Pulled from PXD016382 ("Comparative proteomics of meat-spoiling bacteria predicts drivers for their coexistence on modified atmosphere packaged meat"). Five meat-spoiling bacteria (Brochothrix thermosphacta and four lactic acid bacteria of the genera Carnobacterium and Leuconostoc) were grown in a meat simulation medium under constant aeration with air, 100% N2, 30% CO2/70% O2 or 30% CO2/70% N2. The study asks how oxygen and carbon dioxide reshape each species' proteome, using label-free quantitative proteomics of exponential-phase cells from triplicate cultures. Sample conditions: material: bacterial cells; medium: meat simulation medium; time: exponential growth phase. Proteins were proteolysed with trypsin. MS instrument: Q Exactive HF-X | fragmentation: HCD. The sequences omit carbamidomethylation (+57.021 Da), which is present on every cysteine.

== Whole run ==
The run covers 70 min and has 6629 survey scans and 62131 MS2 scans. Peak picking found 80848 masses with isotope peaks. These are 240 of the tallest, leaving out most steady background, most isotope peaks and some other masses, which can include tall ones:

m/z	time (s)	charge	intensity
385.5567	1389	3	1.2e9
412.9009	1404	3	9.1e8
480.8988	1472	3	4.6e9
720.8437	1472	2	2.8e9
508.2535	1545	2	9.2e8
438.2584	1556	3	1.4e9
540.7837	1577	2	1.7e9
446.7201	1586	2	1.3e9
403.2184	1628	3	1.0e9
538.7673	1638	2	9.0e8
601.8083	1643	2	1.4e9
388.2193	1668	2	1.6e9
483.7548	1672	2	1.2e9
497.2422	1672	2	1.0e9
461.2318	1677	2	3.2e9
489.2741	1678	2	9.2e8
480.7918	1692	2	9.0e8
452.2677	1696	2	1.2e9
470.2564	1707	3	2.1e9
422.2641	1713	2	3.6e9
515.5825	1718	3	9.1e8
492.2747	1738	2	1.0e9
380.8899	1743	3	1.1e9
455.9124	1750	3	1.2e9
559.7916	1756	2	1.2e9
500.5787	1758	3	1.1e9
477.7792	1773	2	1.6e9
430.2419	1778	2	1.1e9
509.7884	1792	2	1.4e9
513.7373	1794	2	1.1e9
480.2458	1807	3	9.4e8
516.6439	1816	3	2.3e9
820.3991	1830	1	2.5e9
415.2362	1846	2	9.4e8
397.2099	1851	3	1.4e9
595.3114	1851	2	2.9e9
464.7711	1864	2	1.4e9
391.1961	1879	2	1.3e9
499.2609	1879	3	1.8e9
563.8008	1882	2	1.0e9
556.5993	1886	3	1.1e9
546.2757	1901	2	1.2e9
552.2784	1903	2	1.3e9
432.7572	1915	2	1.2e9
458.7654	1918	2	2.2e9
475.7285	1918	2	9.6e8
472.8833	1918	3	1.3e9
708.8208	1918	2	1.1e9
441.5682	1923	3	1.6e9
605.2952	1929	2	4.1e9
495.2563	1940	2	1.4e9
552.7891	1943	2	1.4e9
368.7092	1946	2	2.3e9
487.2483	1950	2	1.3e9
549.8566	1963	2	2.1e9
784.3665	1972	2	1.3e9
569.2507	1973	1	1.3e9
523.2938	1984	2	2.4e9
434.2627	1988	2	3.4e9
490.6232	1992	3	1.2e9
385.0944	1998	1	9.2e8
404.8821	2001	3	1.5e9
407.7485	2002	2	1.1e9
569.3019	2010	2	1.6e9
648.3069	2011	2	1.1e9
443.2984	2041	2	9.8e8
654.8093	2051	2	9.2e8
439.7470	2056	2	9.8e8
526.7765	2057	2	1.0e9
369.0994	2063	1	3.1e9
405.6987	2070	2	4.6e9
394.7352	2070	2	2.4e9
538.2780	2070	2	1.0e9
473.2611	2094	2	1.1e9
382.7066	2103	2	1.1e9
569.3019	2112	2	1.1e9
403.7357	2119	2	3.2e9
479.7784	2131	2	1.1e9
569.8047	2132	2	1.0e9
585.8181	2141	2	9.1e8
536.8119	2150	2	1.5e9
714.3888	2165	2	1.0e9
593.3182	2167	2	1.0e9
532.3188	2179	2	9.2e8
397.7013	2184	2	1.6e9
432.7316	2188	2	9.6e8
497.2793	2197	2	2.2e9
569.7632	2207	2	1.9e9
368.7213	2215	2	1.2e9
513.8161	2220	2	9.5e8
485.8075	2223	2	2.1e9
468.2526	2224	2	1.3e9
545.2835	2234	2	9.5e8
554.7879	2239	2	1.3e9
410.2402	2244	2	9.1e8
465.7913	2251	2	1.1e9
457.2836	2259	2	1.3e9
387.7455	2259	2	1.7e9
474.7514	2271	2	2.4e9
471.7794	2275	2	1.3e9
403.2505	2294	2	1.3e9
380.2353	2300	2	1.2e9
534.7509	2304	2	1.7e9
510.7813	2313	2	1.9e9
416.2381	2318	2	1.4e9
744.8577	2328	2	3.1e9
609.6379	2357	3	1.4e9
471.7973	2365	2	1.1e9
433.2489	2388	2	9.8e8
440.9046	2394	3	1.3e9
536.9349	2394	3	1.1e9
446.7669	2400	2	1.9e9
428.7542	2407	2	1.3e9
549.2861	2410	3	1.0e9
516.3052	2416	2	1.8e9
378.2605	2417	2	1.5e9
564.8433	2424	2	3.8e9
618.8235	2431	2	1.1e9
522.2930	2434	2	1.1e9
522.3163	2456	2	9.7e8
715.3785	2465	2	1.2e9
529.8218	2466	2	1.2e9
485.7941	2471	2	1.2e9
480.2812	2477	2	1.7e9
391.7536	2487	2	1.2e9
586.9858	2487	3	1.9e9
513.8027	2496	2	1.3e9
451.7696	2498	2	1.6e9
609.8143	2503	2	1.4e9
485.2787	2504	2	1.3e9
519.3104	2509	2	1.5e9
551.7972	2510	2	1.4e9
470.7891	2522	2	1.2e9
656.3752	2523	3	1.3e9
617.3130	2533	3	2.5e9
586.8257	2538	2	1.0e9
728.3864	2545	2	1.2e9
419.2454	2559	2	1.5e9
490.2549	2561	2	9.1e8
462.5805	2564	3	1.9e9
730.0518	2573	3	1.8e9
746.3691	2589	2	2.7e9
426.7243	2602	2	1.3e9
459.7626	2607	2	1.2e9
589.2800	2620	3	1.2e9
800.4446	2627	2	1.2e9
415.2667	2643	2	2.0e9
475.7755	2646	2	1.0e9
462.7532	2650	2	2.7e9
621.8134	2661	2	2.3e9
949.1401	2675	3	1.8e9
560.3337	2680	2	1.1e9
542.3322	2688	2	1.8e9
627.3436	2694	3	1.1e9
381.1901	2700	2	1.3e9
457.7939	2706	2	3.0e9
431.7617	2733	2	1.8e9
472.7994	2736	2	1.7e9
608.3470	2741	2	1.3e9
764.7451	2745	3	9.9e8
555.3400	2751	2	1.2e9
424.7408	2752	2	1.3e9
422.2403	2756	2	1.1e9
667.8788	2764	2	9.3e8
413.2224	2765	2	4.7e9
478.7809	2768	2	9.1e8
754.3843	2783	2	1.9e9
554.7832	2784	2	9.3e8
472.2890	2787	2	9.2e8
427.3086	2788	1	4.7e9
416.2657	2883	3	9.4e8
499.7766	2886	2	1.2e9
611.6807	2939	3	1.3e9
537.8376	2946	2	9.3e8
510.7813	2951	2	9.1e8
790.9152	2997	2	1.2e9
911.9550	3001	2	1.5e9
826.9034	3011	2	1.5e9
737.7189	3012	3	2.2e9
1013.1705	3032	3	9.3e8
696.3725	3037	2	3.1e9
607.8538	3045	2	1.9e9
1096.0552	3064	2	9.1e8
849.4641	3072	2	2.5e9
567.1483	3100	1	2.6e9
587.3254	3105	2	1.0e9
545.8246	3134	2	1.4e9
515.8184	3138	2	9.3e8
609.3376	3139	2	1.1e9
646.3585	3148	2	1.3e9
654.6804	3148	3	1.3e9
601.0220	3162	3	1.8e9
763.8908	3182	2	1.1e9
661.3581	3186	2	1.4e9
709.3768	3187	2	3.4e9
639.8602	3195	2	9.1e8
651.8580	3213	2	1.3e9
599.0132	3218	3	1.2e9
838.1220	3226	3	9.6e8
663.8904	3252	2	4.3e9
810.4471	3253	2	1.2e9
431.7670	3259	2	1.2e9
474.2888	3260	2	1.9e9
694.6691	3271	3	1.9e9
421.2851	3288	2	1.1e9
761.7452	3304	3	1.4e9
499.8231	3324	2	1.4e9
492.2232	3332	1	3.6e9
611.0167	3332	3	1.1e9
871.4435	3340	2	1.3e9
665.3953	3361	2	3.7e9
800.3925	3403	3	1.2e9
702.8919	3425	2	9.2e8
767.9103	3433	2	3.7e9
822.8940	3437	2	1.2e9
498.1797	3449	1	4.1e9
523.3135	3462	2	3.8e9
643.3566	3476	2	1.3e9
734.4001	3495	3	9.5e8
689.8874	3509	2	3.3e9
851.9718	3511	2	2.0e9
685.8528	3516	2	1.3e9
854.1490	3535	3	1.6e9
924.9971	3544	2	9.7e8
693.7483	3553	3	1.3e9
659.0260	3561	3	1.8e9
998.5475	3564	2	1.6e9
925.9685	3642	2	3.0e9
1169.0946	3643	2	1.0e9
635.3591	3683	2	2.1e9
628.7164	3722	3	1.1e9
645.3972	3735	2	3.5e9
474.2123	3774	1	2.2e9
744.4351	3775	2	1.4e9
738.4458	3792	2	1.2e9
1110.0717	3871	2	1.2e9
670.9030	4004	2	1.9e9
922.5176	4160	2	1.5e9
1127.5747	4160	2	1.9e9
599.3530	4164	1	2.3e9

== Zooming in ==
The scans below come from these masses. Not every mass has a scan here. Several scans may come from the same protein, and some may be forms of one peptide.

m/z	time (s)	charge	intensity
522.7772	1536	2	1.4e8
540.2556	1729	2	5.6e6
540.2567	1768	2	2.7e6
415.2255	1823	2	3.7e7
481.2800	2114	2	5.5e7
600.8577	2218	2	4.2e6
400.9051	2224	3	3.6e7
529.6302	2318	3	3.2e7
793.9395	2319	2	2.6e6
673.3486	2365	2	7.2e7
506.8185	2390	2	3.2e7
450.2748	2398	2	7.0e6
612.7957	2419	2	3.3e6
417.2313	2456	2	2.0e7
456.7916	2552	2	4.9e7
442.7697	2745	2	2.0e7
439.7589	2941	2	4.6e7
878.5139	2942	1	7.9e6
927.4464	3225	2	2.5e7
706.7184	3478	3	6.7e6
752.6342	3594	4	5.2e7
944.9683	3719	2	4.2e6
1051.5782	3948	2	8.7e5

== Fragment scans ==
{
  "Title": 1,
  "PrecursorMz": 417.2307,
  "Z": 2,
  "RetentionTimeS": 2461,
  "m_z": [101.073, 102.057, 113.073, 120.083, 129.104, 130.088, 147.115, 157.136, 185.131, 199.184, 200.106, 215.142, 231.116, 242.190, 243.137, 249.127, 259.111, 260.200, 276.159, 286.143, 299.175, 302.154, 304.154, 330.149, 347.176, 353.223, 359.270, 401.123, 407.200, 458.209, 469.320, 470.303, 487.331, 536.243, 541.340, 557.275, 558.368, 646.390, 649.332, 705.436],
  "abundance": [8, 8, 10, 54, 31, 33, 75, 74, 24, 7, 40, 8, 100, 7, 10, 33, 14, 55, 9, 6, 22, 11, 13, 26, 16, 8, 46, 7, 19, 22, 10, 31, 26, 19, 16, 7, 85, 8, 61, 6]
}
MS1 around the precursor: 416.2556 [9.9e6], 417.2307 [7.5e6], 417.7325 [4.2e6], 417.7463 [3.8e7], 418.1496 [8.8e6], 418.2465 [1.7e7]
Labelled peaks:
102.057  imm(E)
129.104  y1-H2O
130.088  y1-NH3
147.115  y1
157.136  a2
185.131  b2
276.159  y2
407.200  y3
536.243  y4
649.332  y5
Proposed peptide: ALLEMEK, probability 0.99
Protein: Phenylalanine--tRNA ligase alpha subunit (pheS, A0AAW9K7Y8)

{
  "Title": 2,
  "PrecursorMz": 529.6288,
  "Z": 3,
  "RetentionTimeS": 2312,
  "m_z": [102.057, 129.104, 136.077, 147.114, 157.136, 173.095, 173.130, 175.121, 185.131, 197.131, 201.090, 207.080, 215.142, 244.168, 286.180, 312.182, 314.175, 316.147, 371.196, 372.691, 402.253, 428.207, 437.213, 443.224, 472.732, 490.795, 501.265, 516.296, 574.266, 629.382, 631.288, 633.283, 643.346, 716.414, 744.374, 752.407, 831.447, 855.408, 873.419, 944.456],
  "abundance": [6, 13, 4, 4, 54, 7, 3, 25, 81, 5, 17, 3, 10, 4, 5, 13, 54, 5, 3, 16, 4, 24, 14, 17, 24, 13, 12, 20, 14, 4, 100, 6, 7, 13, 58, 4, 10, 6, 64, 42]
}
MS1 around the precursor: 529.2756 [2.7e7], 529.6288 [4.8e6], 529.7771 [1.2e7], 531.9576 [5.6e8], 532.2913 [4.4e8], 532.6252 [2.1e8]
Labelled peaks:
102.057  imm(E)
175.121  y1
402.253  y3
516.296  y4
629.382  y5
643.346  b6
716.414  y6
831.447  y7
Proposed peptide: IKASENLDSLNQVR, probability 0.90
Protein: Phenylalanine--tRNA ligase alpha subunit (pheS, A0AAW9K7Y8)
Probably mixed in: IAELGMMHR (2+), giving b2 185.131, y2 312.182, b3 314.175, y3 443.224, y4 574.266, y5 631.288, y6 744.374, y7 873.419, y8 944.456

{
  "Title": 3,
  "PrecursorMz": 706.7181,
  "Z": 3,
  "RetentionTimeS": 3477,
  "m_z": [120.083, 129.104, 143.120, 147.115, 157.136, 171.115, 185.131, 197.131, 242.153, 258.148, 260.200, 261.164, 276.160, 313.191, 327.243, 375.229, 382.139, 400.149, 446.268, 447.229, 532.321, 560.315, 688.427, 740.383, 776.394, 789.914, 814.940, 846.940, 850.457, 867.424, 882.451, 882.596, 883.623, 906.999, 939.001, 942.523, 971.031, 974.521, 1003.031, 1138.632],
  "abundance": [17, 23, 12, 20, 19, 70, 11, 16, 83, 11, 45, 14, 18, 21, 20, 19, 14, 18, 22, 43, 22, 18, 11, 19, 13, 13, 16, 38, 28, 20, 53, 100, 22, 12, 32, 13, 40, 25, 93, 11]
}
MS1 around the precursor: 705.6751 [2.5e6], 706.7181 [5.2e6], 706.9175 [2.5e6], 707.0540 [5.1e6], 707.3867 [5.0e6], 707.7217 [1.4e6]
Labelled peaks:
129.104  y1-H2O
143.120  a2
147.115  y1
157.136  internal-AL-CO
171.115  b2
185.131  internal-AL
242.153  b3
258.148  y2-H2O
276.160  y2
313.191  internal-NVV
740.383  y12 2+
789.914  y13 2+
814.940  y14-CH4SO 2+
846.940  y14 2+
850.457  y15-CH4SO 2+
867.424  y7
882.451  y15 2+
906.999  y16-CH4SO 2+
939.001  y16 2+
942.523  y17-CH4SO 2+
971.031  y18-CH4SO 2+
974.521  y17 2+
1003.031  y18 2+
1138.632  b11
Proposed peptide: IGALANVVRDEITTM(+15.99)LEEK, probability 0.99
Protein: Phenylalanine--tRNA ligase alpha subunit (pheS, A0AAW9K7Y8)

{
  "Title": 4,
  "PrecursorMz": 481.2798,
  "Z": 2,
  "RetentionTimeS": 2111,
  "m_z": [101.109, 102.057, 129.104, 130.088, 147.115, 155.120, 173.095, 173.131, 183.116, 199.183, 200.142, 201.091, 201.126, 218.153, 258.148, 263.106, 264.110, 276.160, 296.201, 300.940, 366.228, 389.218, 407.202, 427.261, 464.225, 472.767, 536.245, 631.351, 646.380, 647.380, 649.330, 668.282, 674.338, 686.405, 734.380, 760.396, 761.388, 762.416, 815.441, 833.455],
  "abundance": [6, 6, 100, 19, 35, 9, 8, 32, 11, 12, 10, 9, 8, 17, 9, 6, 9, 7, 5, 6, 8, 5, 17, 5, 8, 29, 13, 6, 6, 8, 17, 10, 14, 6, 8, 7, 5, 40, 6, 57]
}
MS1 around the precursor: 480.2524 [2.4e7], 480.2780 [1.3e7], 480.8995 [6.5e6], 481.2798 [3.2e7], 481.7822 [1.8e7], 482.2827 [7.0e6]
Relative to scan 1, the neutral mass is about 128.10 Da heavier. Recurring here: that scan's y1, y2, y3, y4 and y5.
Labelled peaks:
101.109  a1
102.057  imm(E)
129.104  y1-H2O
130.088  y1-NH3
147.115  y1
183.116  b2-NH3
200.142  b2
258.148  y2-H2O
276.160  y2
296.201  b3-NH3
407.202  y3
427.261  internal-ALLE
472.767  parent-NH3 2+
536.245  y4
649.330  y5
686.405  b6
762.416  y6
815.441  b7
833.455  y7
Proposed peptide: KALLEMEK, probability 0.99
Protein: Phenylalanine--tRNA ligase alpha subunit (pheS, A0AAW9K7Y8)

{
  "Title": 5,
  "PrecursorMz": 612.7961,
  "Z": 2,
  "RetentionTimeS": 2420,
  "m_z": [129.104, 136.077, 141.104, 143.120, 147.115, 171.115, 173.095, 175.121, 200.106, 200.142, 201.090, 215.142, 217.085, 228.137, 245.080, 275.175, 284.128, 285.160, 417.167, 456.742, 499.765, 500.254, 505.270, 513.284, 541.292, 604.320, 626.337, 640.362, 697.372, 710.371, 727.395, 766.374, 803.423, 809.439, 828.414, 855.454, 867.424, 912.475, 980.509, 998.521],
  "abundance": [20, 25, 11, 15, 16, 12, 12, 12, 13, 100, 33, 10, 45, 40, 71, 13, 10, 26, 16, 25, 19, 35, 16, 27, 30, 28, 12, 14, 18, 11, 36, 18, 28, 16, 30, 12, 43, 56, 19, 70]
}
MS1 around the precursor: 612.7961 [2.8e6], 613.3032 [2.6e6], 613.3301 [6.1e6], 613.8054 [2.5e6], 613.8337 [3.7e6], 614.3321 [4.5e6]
Compared with scan 3, this peptide measures about 893.55 Da lighter. The peaks in common include scan 3's y1 and y7. Moved by the same mass: that scan's b11 to 245.080 (b2 here).
Labelled peaks:
129.104  y1-H2O
147.115  y1
217.085  a2
245.080  b2
766.374  y6
803.423  y7-CH4SO
867.424  y7
980.509  y8
Proposed peptide: DEITTM(+15.99)LEEK, probability 0.90
Protein: Phenylalanine--tRNA ligase alpha subunit (pheS, A0AAW9K7Y8)
Probably mixed in: NIGIMAHVDAGK (2+), giving b2 228.137, y3 275.175, b3 285.160, y6 626.337, y7 697.372, y8 828.414, y10 998.521

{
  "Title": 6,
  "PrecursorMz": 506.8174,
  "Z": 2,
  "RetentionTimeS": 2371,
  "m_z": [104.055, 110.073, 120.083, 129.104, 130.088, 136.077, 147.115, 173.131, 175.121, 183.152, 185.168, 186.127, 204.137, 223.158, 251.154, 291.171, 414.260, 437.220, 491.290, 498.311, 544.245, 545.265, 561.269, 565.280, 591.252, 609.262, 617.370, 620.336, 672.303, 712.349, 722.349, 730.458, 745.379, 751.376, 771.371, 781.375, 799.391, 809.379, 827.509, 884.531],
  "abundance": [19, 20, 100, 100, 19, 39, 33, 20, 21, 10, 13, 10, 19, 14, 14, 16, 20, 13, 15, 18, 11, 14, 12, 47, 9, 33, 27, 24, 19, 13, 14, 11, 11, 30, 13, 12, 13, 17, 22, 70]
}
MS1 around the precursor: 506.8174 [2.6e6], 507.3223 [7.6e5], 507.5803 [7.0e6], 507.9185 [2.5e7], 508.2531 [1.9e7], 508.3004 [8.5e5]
Labelled peaks:
175.121  y1
186.127  b2
414.260  y7 2+
498.311  y4-H2O
617.370  y5
730.458  y6
827.509  y7
884.531  y8
Proposed peptide: KGPLTEVLR, probability 0.99
Protein: Phenylalanine--tRNA ligase alpha subunit (pheS, A0AAW9K7Y8)

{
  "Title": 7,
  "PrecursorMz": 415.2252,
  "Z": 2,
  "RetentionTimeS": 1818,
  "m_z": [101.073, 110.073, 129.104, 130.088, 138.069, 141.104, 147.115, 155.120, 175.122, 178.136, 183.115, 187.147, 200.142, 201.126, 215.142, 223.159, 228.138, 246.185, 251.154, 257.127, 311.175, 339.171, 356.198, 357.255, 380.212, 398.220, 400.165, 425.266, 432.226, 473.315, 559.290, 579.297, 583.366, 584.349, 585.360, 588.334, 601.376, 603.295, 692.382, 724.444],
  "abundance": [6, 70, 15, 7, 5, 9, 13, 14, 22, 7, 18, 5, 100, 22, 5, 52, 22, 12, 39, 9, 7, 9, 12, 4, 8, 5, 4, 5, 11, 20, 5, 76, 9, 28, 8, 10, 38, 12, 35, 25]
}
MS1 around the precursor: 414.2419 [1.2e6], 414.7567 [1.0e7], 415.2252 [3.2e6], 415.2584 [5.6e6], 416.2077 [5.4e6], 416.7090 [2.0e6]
Labelled peaks:
110.073  imm(H)
175.122  y1
223.159  a2
251.154  b2
380.212  b3-H2O
398.220  b3
432.226  y4
579.297  y5
692.382  y6
Proposed peptide: HLFGAER, probability 0.98
Protein: Phenylalanine--tRNA ligase alpha subunit (pheS, A0AAW9K7Y8)

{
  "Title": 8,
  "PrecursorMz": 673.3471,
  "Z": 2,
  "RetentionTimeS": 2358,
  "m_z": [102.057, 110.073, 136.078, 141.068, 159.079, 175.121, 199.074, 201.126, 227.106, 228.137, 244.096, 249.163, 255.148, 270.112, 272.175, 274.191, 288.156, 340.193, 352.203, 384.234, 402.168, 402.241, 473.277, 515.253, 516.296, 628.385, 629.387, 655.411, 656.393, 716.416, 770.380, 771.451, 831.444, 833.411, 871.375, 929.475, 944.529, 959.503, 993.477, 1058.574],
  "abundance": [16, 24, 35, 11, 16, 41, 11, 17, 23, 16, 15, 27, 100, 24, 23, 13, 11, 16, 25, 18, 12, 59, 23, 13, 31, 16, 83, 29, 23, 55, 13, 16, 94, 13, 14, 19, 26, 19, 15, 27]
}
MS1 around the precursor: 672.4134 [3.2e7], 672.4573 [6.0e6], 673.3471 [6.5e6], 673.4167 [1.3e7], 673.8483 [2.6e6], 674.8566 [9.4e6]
Relative to scan 2, the neutral mass is about 241.18 Da lighter. Shared peaks include scan 2's y1, y4, y5, y6 and y7. Moved by the same mass: that scan's b6 to 402.168 (b4 here).
Labelled peaks:
102.057  imm(E)
141.068  b2-H2O
159.079  b2
175.121  y1
270.112  b3-H2O
274.191  y2
402.168  b4
515.253  b5
516.296  y4
629.387  y5
716.416  y6
831.444  y7
944.529  y8
1058.574  y9
Proposed peptide: ASENLDSLNQVR, probability 0.99
Protein: Phenylalanine--tRNA ligase alpha subunit (pheS, A0AAW9K7Y8)

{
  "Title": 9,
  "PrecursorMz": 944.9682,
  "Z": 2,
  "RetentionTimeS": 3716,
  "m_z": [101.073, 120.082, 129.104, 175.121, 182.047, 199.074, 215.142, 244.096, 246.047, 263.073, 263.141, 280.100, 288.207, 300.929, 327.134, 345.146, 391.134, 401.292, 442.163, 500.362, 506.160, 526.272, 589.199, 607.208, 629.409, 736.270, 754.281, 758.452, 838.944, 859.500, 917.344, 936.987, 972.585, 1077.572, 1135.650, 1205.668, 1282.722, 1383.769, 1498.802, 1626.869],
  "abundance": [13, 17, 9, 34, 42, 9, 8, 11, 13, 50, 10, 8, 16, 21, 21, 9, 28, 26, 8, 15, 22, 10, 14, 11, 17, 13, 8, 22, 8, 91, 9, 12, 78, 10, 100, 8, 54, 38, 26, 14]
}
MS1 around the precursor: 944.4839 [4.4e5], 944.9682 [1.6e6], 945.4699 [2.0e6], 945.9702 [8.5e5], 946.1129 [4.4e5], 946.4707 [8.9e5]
Labelled peaks:
101.073  imm(Q)
120.082  imm(F)
175.121  y1
199.074  b2-CH4SO
215.142  internal-IT
244.096  internal-QD
263.073  b2
288.207  y2
327.134  b3-CH4SO
345.146  internal-QDT
391.134  b3
401.292  y3
442.163  b4-CH4SO
500.362  y4
506.160  b4
589.199  b5-H2O
607.208  b5
629.409  y5
736.270  b6-H2O
754.281  b6
758.452  y6
859.500  y7
917.344  b7
972.585  y8
1135.650  y9
1282.722  y10
1383.769  y11
1498.802  y12
1626.869  y13
Proposed peptide: DM(+15.99)QDTFYITEEVLLR, probability 0.99
Protein: Phenylalanine--tRNA ligase alpha subunit (pheS, A0AAW9K7Y8)

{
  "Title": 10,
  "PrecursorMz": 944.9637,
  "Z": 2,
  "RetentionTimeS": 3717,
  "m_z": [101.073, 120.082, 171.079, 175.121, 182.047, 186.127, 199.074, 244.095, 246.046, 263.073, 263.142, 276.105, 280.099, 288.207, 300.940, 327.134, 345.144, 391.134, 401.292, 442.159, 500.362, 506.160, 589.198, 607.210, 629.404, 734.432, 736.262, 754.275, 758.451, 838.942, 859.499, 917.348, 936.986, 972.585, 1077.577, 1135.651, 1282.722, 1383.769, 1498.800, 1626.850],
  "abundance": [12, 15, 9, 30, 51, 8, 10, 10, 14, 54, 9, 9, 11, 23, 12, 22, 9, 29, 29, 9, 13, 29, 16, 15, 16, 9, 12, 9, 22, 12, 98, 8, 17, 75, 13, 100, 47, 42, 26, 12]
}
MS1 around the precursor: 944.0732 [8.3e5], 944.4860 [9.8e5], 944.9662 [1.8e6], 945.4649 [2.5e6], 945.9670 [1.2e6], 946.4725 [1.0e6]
Same precursor as scan 9 and at about the same time. Recurring here: scan 9's y6, y7, y8, y9, y10, y11, y12 and y13.
Labelled peaks:
101.073  imm(Q)
120.082  imm(F)
175.121  y1
199.074  b2-CH4SO
244.095  internal-QD
263.073  b2
276.105  internal-M(+15.99)Q
288.207  y2
327.134  b3-CH4SO
345.144  internal-QDT
391.134  b3
401.292  y3
442.159  b4-CH4SO
500.362  y4
506.160  b4
589.198  b5-H2O
607.210  b5
629.404  y5
754.275  b6
758.451  y6
859.499  y7
917.348  b7
972.585  y8
1135.651  y9
1282.722  y10
1383.769  y11
1498.800  y12
1626.850  y13
Proposed peptide: DM(+15.99)QDTFYITEEVLLR, probability 0.99
Protein: Phenylalanine--tRNA ligase alpha subunit (pheS, A0AAW9K7Y8)

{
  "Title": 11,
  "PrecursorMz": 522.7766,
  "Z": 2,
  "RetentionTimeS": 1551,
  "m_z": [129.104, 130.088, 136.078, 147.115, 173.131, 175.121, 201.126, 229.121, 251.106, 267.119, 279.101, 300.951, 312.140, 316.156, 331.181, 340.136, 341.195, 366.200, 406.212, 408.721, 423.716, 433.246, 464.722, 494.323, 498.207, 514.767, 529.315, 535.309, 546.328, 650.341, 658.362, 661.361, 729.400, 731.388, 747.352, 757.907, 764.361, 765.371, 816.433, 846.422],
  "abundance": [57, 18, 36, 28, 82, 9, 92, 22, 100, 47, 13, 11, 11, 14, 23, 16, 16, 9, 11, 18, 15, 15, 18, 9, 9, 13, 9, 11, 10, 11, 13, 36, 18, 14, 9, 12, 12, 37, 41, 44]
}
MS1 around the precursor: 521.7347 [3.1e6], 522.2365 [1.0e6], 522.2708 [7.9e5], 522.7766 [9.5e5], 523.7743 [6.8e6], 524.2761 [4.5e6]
Labelled peaks:
129.104  y1-H2O
130.088  y1-NH3
147.115  y1
201.126  a2
229.121  b2
316.156  b3
408.721  y7 2+
529.315  y4
658.362  y5
729.400  y6
816.433  y7
Proposed peptide: DLSAEERPK, probability 0.99
Protein: Phenylalanine--tRNA ligase alpha subunit (pheS, A0AAW9K7Y8)

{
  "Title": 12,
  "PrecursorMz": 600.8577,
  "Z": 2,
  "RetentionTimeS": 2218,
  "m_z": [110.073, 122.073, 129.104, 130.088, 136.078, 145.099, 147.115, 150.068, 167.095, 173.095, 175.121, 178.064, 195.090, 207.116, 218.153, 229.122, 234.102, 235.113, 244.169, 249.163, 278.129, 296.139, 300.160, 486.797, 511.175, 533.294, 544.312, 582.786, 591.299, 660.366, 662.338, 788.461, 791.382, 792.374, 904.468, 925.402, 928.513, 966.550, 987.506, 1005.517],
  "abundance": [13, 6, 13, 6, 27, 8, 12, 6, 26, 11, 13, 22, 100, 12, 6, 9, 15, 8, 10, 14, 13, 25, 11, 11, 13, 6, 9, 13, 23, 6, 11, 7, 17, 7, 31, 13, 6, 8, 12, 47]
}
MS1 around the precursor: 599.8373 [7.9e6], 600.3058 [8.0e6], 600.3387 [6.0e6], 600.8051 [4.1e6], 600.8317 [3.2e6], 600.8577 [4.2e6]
Labelled peaks:
129.104  y1-H2O
130.088  y1-NH3
147.115  y1
218.153  y2
229.122  b2
300.160  b3
486.797  y9 2+
544.312  y10 2+
660.366  y6
788.461  y7
Proposed peptide: IDALKEEALAK, probability 0.90
Protein: Phenylalanine--tRNA ligase alpha subunit (pheS, A0AAW9K7Y8)
Probably mixed in: GHTLEENMLR (2+), giving y1 175.121, b2 195.090, b3 296.139, y4 533.294, y5 662.338, y6 791.382, y7 904.468, y8 1005.517

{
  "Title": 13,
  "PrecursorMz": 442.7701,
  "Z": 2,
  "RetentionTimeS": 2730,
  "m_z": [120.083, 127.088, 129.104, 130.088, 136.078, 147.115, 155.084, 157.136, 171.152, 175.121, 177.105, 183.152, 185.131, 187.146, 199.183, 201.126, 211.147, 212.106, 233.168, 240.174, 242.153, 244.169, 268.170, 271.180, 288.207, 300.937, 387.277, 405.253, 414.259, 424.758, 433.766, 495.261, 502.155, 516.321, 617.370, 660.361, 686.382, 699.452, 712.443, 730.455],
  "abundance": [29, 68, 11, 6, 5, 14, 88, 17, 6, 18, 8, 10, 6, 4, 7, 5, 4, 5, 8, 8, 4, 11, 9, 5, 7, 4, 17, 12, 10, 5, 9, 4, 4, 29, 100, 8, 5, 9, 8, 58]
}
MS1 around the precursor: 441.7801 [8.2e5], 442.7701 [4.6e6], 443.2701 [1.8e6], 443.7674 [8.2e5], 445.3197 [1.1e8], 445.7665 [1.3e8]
Relative to scan 6, the neutral mass is about 128.09 Da lighter. Shared peaks include that scan's y1, y5, y6 and y7 2+.
Labelled peaks:
127.088  a2
155.084  b2
175.121  y1
183.152  internal-PL-CO
211.147  internal-PL
240.174  a3
268.170  b3
271.180  y2-NH3
288.207  y2
387.277  y3
405.253  y7-H2O 2+
414.259  y7 2+
433.766  parent-H2O 2+
516.321  y4
617.370  y5
712.443  y6-H2O
730.455  y6
Proposed peptide: GPLTEVLR, probability 0.99
Protein: Phenylalanine--tRNA ligase alpha subunit (pheS, A0AAW9K7Y8)

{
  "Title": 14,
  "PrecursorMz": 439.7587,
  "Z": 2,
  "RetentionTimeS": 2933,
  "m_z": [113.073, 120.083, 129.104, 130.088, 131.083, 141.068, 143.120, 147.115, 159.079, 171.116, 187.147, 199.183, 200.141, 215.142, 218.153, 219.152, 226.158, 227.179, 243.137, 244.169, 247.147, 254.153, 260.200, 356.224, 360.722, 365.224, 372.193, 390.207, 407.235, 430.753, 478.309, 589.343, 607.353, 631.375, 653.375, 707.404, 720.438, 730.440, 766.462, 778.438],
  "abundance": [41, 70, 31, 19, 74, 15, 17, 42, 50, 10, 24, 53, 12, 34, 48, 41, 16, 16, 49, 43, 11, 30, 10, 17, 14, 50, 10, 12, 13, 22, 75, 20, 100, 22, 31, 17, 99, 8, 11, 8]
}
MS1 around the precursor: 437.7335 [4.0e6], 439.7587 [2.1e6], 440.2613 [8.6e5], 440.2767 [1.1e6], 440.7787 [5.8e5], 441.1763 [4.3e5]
Labelled peaks:
120.083  imm(F)
129.104  y1-H2O
130.088  y1-NH3
131.083  a2
141.068  b2-H2O
147.115  y1
159.079  b2
187.147  internal-TL-CO
200.141  y2-H2O
215.142  internal-TL
218.153  y2
243.137  internal-LE
244.169  a3
254.153  b3-H2O
356.224  internal-LEL
360.722  y6 2+
365.224  y3
390.207  internal-ELF
430.753  parent-H2O 2+
478.309  y4
589.343  y5-H2O
607.353  y5
720.438  y6
Proposed peptide: GTLELFAK, probability 0.98
Protein: Phenylalanine--tRNA ligase alpha subunit (pheS, A0AAW9K7Y8)

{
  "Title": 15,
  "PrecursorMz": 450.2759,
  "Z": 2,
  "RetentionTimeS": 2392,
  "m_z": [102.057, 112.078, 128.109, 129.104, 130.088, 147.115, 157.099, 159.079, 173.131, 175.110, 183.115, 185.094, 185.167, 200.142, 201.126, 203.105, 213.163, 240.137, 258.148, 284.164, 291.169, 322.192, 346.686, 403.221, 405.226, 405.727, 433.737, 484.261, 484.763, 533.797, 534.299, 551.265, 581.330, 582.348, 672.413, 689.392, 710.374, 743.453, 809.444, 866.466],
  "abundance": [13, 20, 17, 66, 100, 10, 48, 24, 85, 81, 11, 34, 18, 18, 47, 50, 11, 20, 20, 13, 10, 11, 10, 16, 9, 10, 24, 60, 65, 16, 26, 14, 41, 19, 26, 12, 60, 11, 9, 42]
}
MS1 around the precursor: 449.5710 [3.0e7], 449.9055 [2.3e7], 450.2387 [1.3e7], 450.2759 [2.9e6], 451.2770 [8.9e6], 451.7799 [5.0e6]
Labelled peaks: -
Proposed peptide: no peptide assigned

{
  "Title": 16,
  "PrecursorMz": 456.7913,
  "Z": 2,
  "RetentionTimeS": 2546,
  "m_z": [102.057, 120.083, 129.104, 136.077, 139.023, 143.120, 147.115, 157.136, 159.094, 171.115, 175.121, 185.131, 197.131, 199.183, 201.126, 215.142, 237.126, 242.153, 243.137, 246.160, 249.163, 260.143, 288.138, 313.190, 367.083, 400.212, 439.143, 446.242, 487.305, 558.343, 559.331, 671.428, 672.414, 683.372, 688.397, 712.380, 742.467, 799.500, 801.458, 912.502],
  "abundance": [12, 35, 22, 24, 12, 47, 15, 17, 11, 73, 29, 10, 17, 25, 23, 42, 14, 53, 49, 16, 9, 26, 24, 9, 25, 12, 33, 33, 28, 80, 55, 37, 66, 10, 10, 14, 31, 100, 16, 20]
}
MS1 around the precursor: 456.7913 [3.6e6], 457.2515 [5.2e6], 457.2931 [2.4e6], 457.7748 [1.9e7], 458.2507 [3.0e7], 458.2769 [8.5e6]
Labelled peaks:
143.120  a2
171.115  b2
175.121  y1
242.153  b3
313.190  internal-NVV
487.305  y4
558.343  y5
671.428  y6
742.467  y7
Proposed peptide: IGALANVVR, probability 0.99
Protein: Phenylalanine--tRNA ligase alpha subunit (pheS, A0AAW9K7Y8)
Probably mixed in: LEIIAEAR (2+), giving b2 243.137, y2 246.160, y4 446.242, y5 559.331, y6 672.414, y7 801.458

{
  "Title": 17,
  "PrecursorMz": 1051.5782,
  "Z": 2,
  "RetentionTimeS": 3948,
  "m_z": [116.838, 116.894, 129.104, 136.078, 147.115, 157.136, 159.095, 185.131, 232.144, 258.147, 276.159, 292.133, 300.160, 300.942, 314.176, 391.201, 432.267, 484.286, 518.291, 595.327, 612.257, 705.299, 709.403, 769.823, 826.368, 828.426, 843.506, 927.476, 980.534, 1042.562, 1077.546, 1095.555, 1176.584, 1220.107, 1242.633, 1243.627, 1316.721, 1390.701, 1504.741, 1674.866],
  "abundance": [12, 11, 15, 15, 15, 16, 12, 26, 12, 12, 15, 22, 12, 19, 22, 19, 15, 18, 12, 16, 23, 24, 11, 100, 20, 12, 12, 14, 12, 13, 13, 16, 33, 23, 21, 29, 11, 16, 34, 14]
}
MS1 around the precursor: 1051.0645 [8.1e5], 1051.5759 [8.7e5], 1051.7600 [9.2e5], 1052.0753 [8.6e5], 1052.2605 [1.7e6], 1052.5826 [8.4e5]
Labelled peaks:
147.115  y1
258.147  y2-H2O
276.159  y2
518.291  y4
1042.562  parent-H2O 2+
Proposed peptide: IGALANVVRDEITTMLEEK, probability 0.60 / anything else, probability 0.40
Protein: Phenylalanine--tRNA ligase alpha subunit (pheS, A0AAW9K7Y8), if the peptide is right

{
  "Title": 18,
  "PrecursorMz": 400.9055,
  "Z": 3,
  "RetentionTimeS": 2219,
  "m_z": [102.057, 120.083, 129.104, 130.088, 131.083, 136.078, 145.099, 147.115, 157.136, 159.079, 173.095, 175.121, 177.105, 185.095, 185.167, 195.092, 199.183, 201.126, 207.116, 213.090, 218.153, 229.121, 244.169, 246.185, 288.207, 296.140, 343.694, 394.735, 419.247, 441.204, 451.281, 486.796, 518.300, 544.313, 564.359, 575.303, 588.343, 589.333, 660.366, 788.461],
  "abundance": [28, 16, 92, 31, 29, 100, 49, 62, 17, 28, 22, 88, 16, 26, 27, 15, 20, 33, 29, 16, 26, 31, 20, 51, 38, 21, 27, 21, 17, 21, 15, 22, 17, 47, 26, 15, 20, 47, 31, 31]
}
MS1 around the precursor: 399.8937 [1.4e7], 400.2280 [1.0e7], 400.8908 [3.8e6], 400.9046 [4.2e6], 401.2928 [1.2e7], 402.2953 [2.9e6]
Same neutral mass as scan 12, in a different charge state and at about the same time. The peaks in common include that scan's b2, y1, y2, y6, y7, y9 2+ and y10 2+.
Labelled peaks:
102.057  imm(E)
129.104  y1-H2O
130.088  y1-NH3
147.115  y1
201.126  a2
218.153  y2
229.121  b2
394.735  y7 2+
451.281  y8 2+
486.796  y9 2+
544.313  y10 2+
660.366  y6
788.461  y7
Proposed peptide: IDALKEEALAK, probability 0.99
Protein: Phenylalanine--tRNA ligase alpha subunit (pheS, A0AAW9K7Y8)

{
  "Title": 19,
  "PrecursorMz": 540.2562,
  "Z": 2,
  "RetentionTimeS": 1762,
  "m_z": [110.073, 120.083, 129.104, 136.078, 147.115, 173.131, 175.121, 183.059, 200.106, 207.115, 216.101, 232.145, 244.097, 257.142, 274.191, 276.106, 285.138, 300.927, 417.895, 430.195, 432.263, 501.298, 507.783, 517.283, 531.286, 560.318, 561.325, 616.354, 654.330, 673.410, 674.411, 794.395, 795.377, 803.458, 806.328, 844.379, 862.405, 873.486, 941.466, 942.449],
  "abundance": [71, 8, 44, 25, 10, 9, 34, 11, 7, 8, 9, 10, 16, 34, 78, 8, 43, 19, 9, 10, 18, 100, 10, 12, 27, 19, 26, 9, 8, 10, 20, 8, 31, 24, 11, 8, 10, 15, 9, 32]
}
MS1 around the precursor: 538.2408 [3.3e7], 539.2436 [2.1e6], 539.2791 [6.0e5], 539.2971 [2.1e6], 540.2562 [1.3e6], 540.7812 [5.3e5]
Labelled peaks:
110.073  imm(H)
120.083  imm(F)
136.078  imm(Y)
175.121  y1
216.101  internal-QN(+0.98)-CO
244.097  internal-QN(+0.98)
257.142  a2
274.191  y2
285.138  b2
430.195  b3-H2O
795.377  y6
806.328  b6
942.449  y7
Proposed peptide: HFYQN(+0.98)DVR, probability 0.80 / HFYQ(+0.98)NDVR, probability 0.15
Protein: Phenylalanine--tRNA ligase alpha subunit (pheS, A0AAW9K7Y8)

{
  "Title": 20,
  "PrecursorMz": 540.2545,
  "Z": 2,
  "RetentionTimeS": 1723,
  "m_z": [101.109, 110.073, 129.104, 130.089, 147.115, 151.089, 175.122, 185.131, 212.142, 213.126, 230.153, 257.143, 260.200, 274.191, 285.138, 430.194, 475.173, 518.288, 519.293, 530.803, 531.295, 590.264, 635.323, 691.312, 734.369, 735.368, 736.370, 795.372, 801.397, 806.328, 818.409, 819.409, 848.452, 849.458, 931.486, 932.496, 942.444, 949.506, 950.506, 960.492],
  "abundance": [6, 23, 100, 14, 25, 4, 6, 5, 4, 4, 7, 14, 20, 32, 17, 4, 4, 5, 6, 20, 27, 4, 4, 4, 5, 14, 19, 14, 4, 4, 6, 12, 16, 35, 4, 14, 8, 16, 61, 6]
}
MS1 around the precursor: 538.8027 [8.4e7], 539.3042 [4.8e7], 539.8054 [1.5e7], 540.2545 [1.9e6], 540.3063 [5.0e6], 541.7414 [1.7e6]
Labelled peaks:
110.073  imm(H)
175.122  y1
257.143  a2
274.191  y2
285.138  b2
430.194  b3-H2O
795.372  y6
806.328  b6
942.444  y7
Proposed peptide: HFYQN(+0.98)DVR, probability 0.80 / HFYQ(+0.98)NDVR, probability 0.15
Protein: Phenylalanine--tRNA ligase alpha subunit (pheS, A0AAW9K7Y8)

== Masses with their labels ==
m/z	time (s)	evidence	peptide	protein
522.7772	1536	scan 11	DLSAEERPK	pheS
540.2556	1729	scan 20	HFYQN(+0.98)DVR (site uncertain)	pheS
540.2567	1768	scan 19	HFYQN(+0.98)DVR (site uncertain)	pheS
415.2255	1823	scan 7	HLFGAER	pheS
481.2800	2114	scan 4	KALLEMEK	pheS
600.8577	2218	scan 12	IDALKEEALAK	pheS
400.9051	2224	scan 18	IDALKEEALAK	pheS
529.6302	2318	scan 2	IKASENLDSLNQVR	pheS
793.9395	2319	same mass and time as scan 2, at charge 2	IKASENLDSLNQVR	pheS
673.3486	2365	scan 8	ASENLDSLNQVR	pheS
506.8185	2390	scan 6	KGPLTEVLR	pheS
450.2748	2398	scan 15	unknown	-
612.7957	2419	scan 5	DEITTM(+15.99)LEEK	pheS
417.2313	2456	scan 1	ALLEMEK	pheS
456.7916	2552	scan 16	IGALANVVR	pheS
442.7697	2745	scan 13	GPLTEVLR	pheS
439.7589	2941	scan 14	GTLELFAK	pheS
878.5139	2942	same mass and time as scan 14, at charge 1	GTLELFAK	pheS
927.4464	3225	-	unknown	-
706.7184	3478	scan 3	IGALANVVRDEITTM(+15.99)LEEK	pheS
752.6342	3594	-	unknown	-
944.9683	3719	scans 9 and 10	DM(+15.99)QDTFYITEEVLLR	pheS
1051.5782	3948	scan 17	IGALANVVRDEITTMLEEK (uncertain)	pheS, if the peptide is right

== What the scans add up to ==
- Scans 1, 2, 3, 4, 5, 6, 7, 8, 9, 10, 11, 12, 13, 14, 16, 18, 19 and 20: 15 peptides of Phenylalanine--tRNA ligase alpha subunit (pheS, A0AAW9K7Y8). These scans cover residues 7-31, 38-46, 50-85, 156-170, 232-246 and 332-339 of its 348 residues. Scan 17 may belong here too.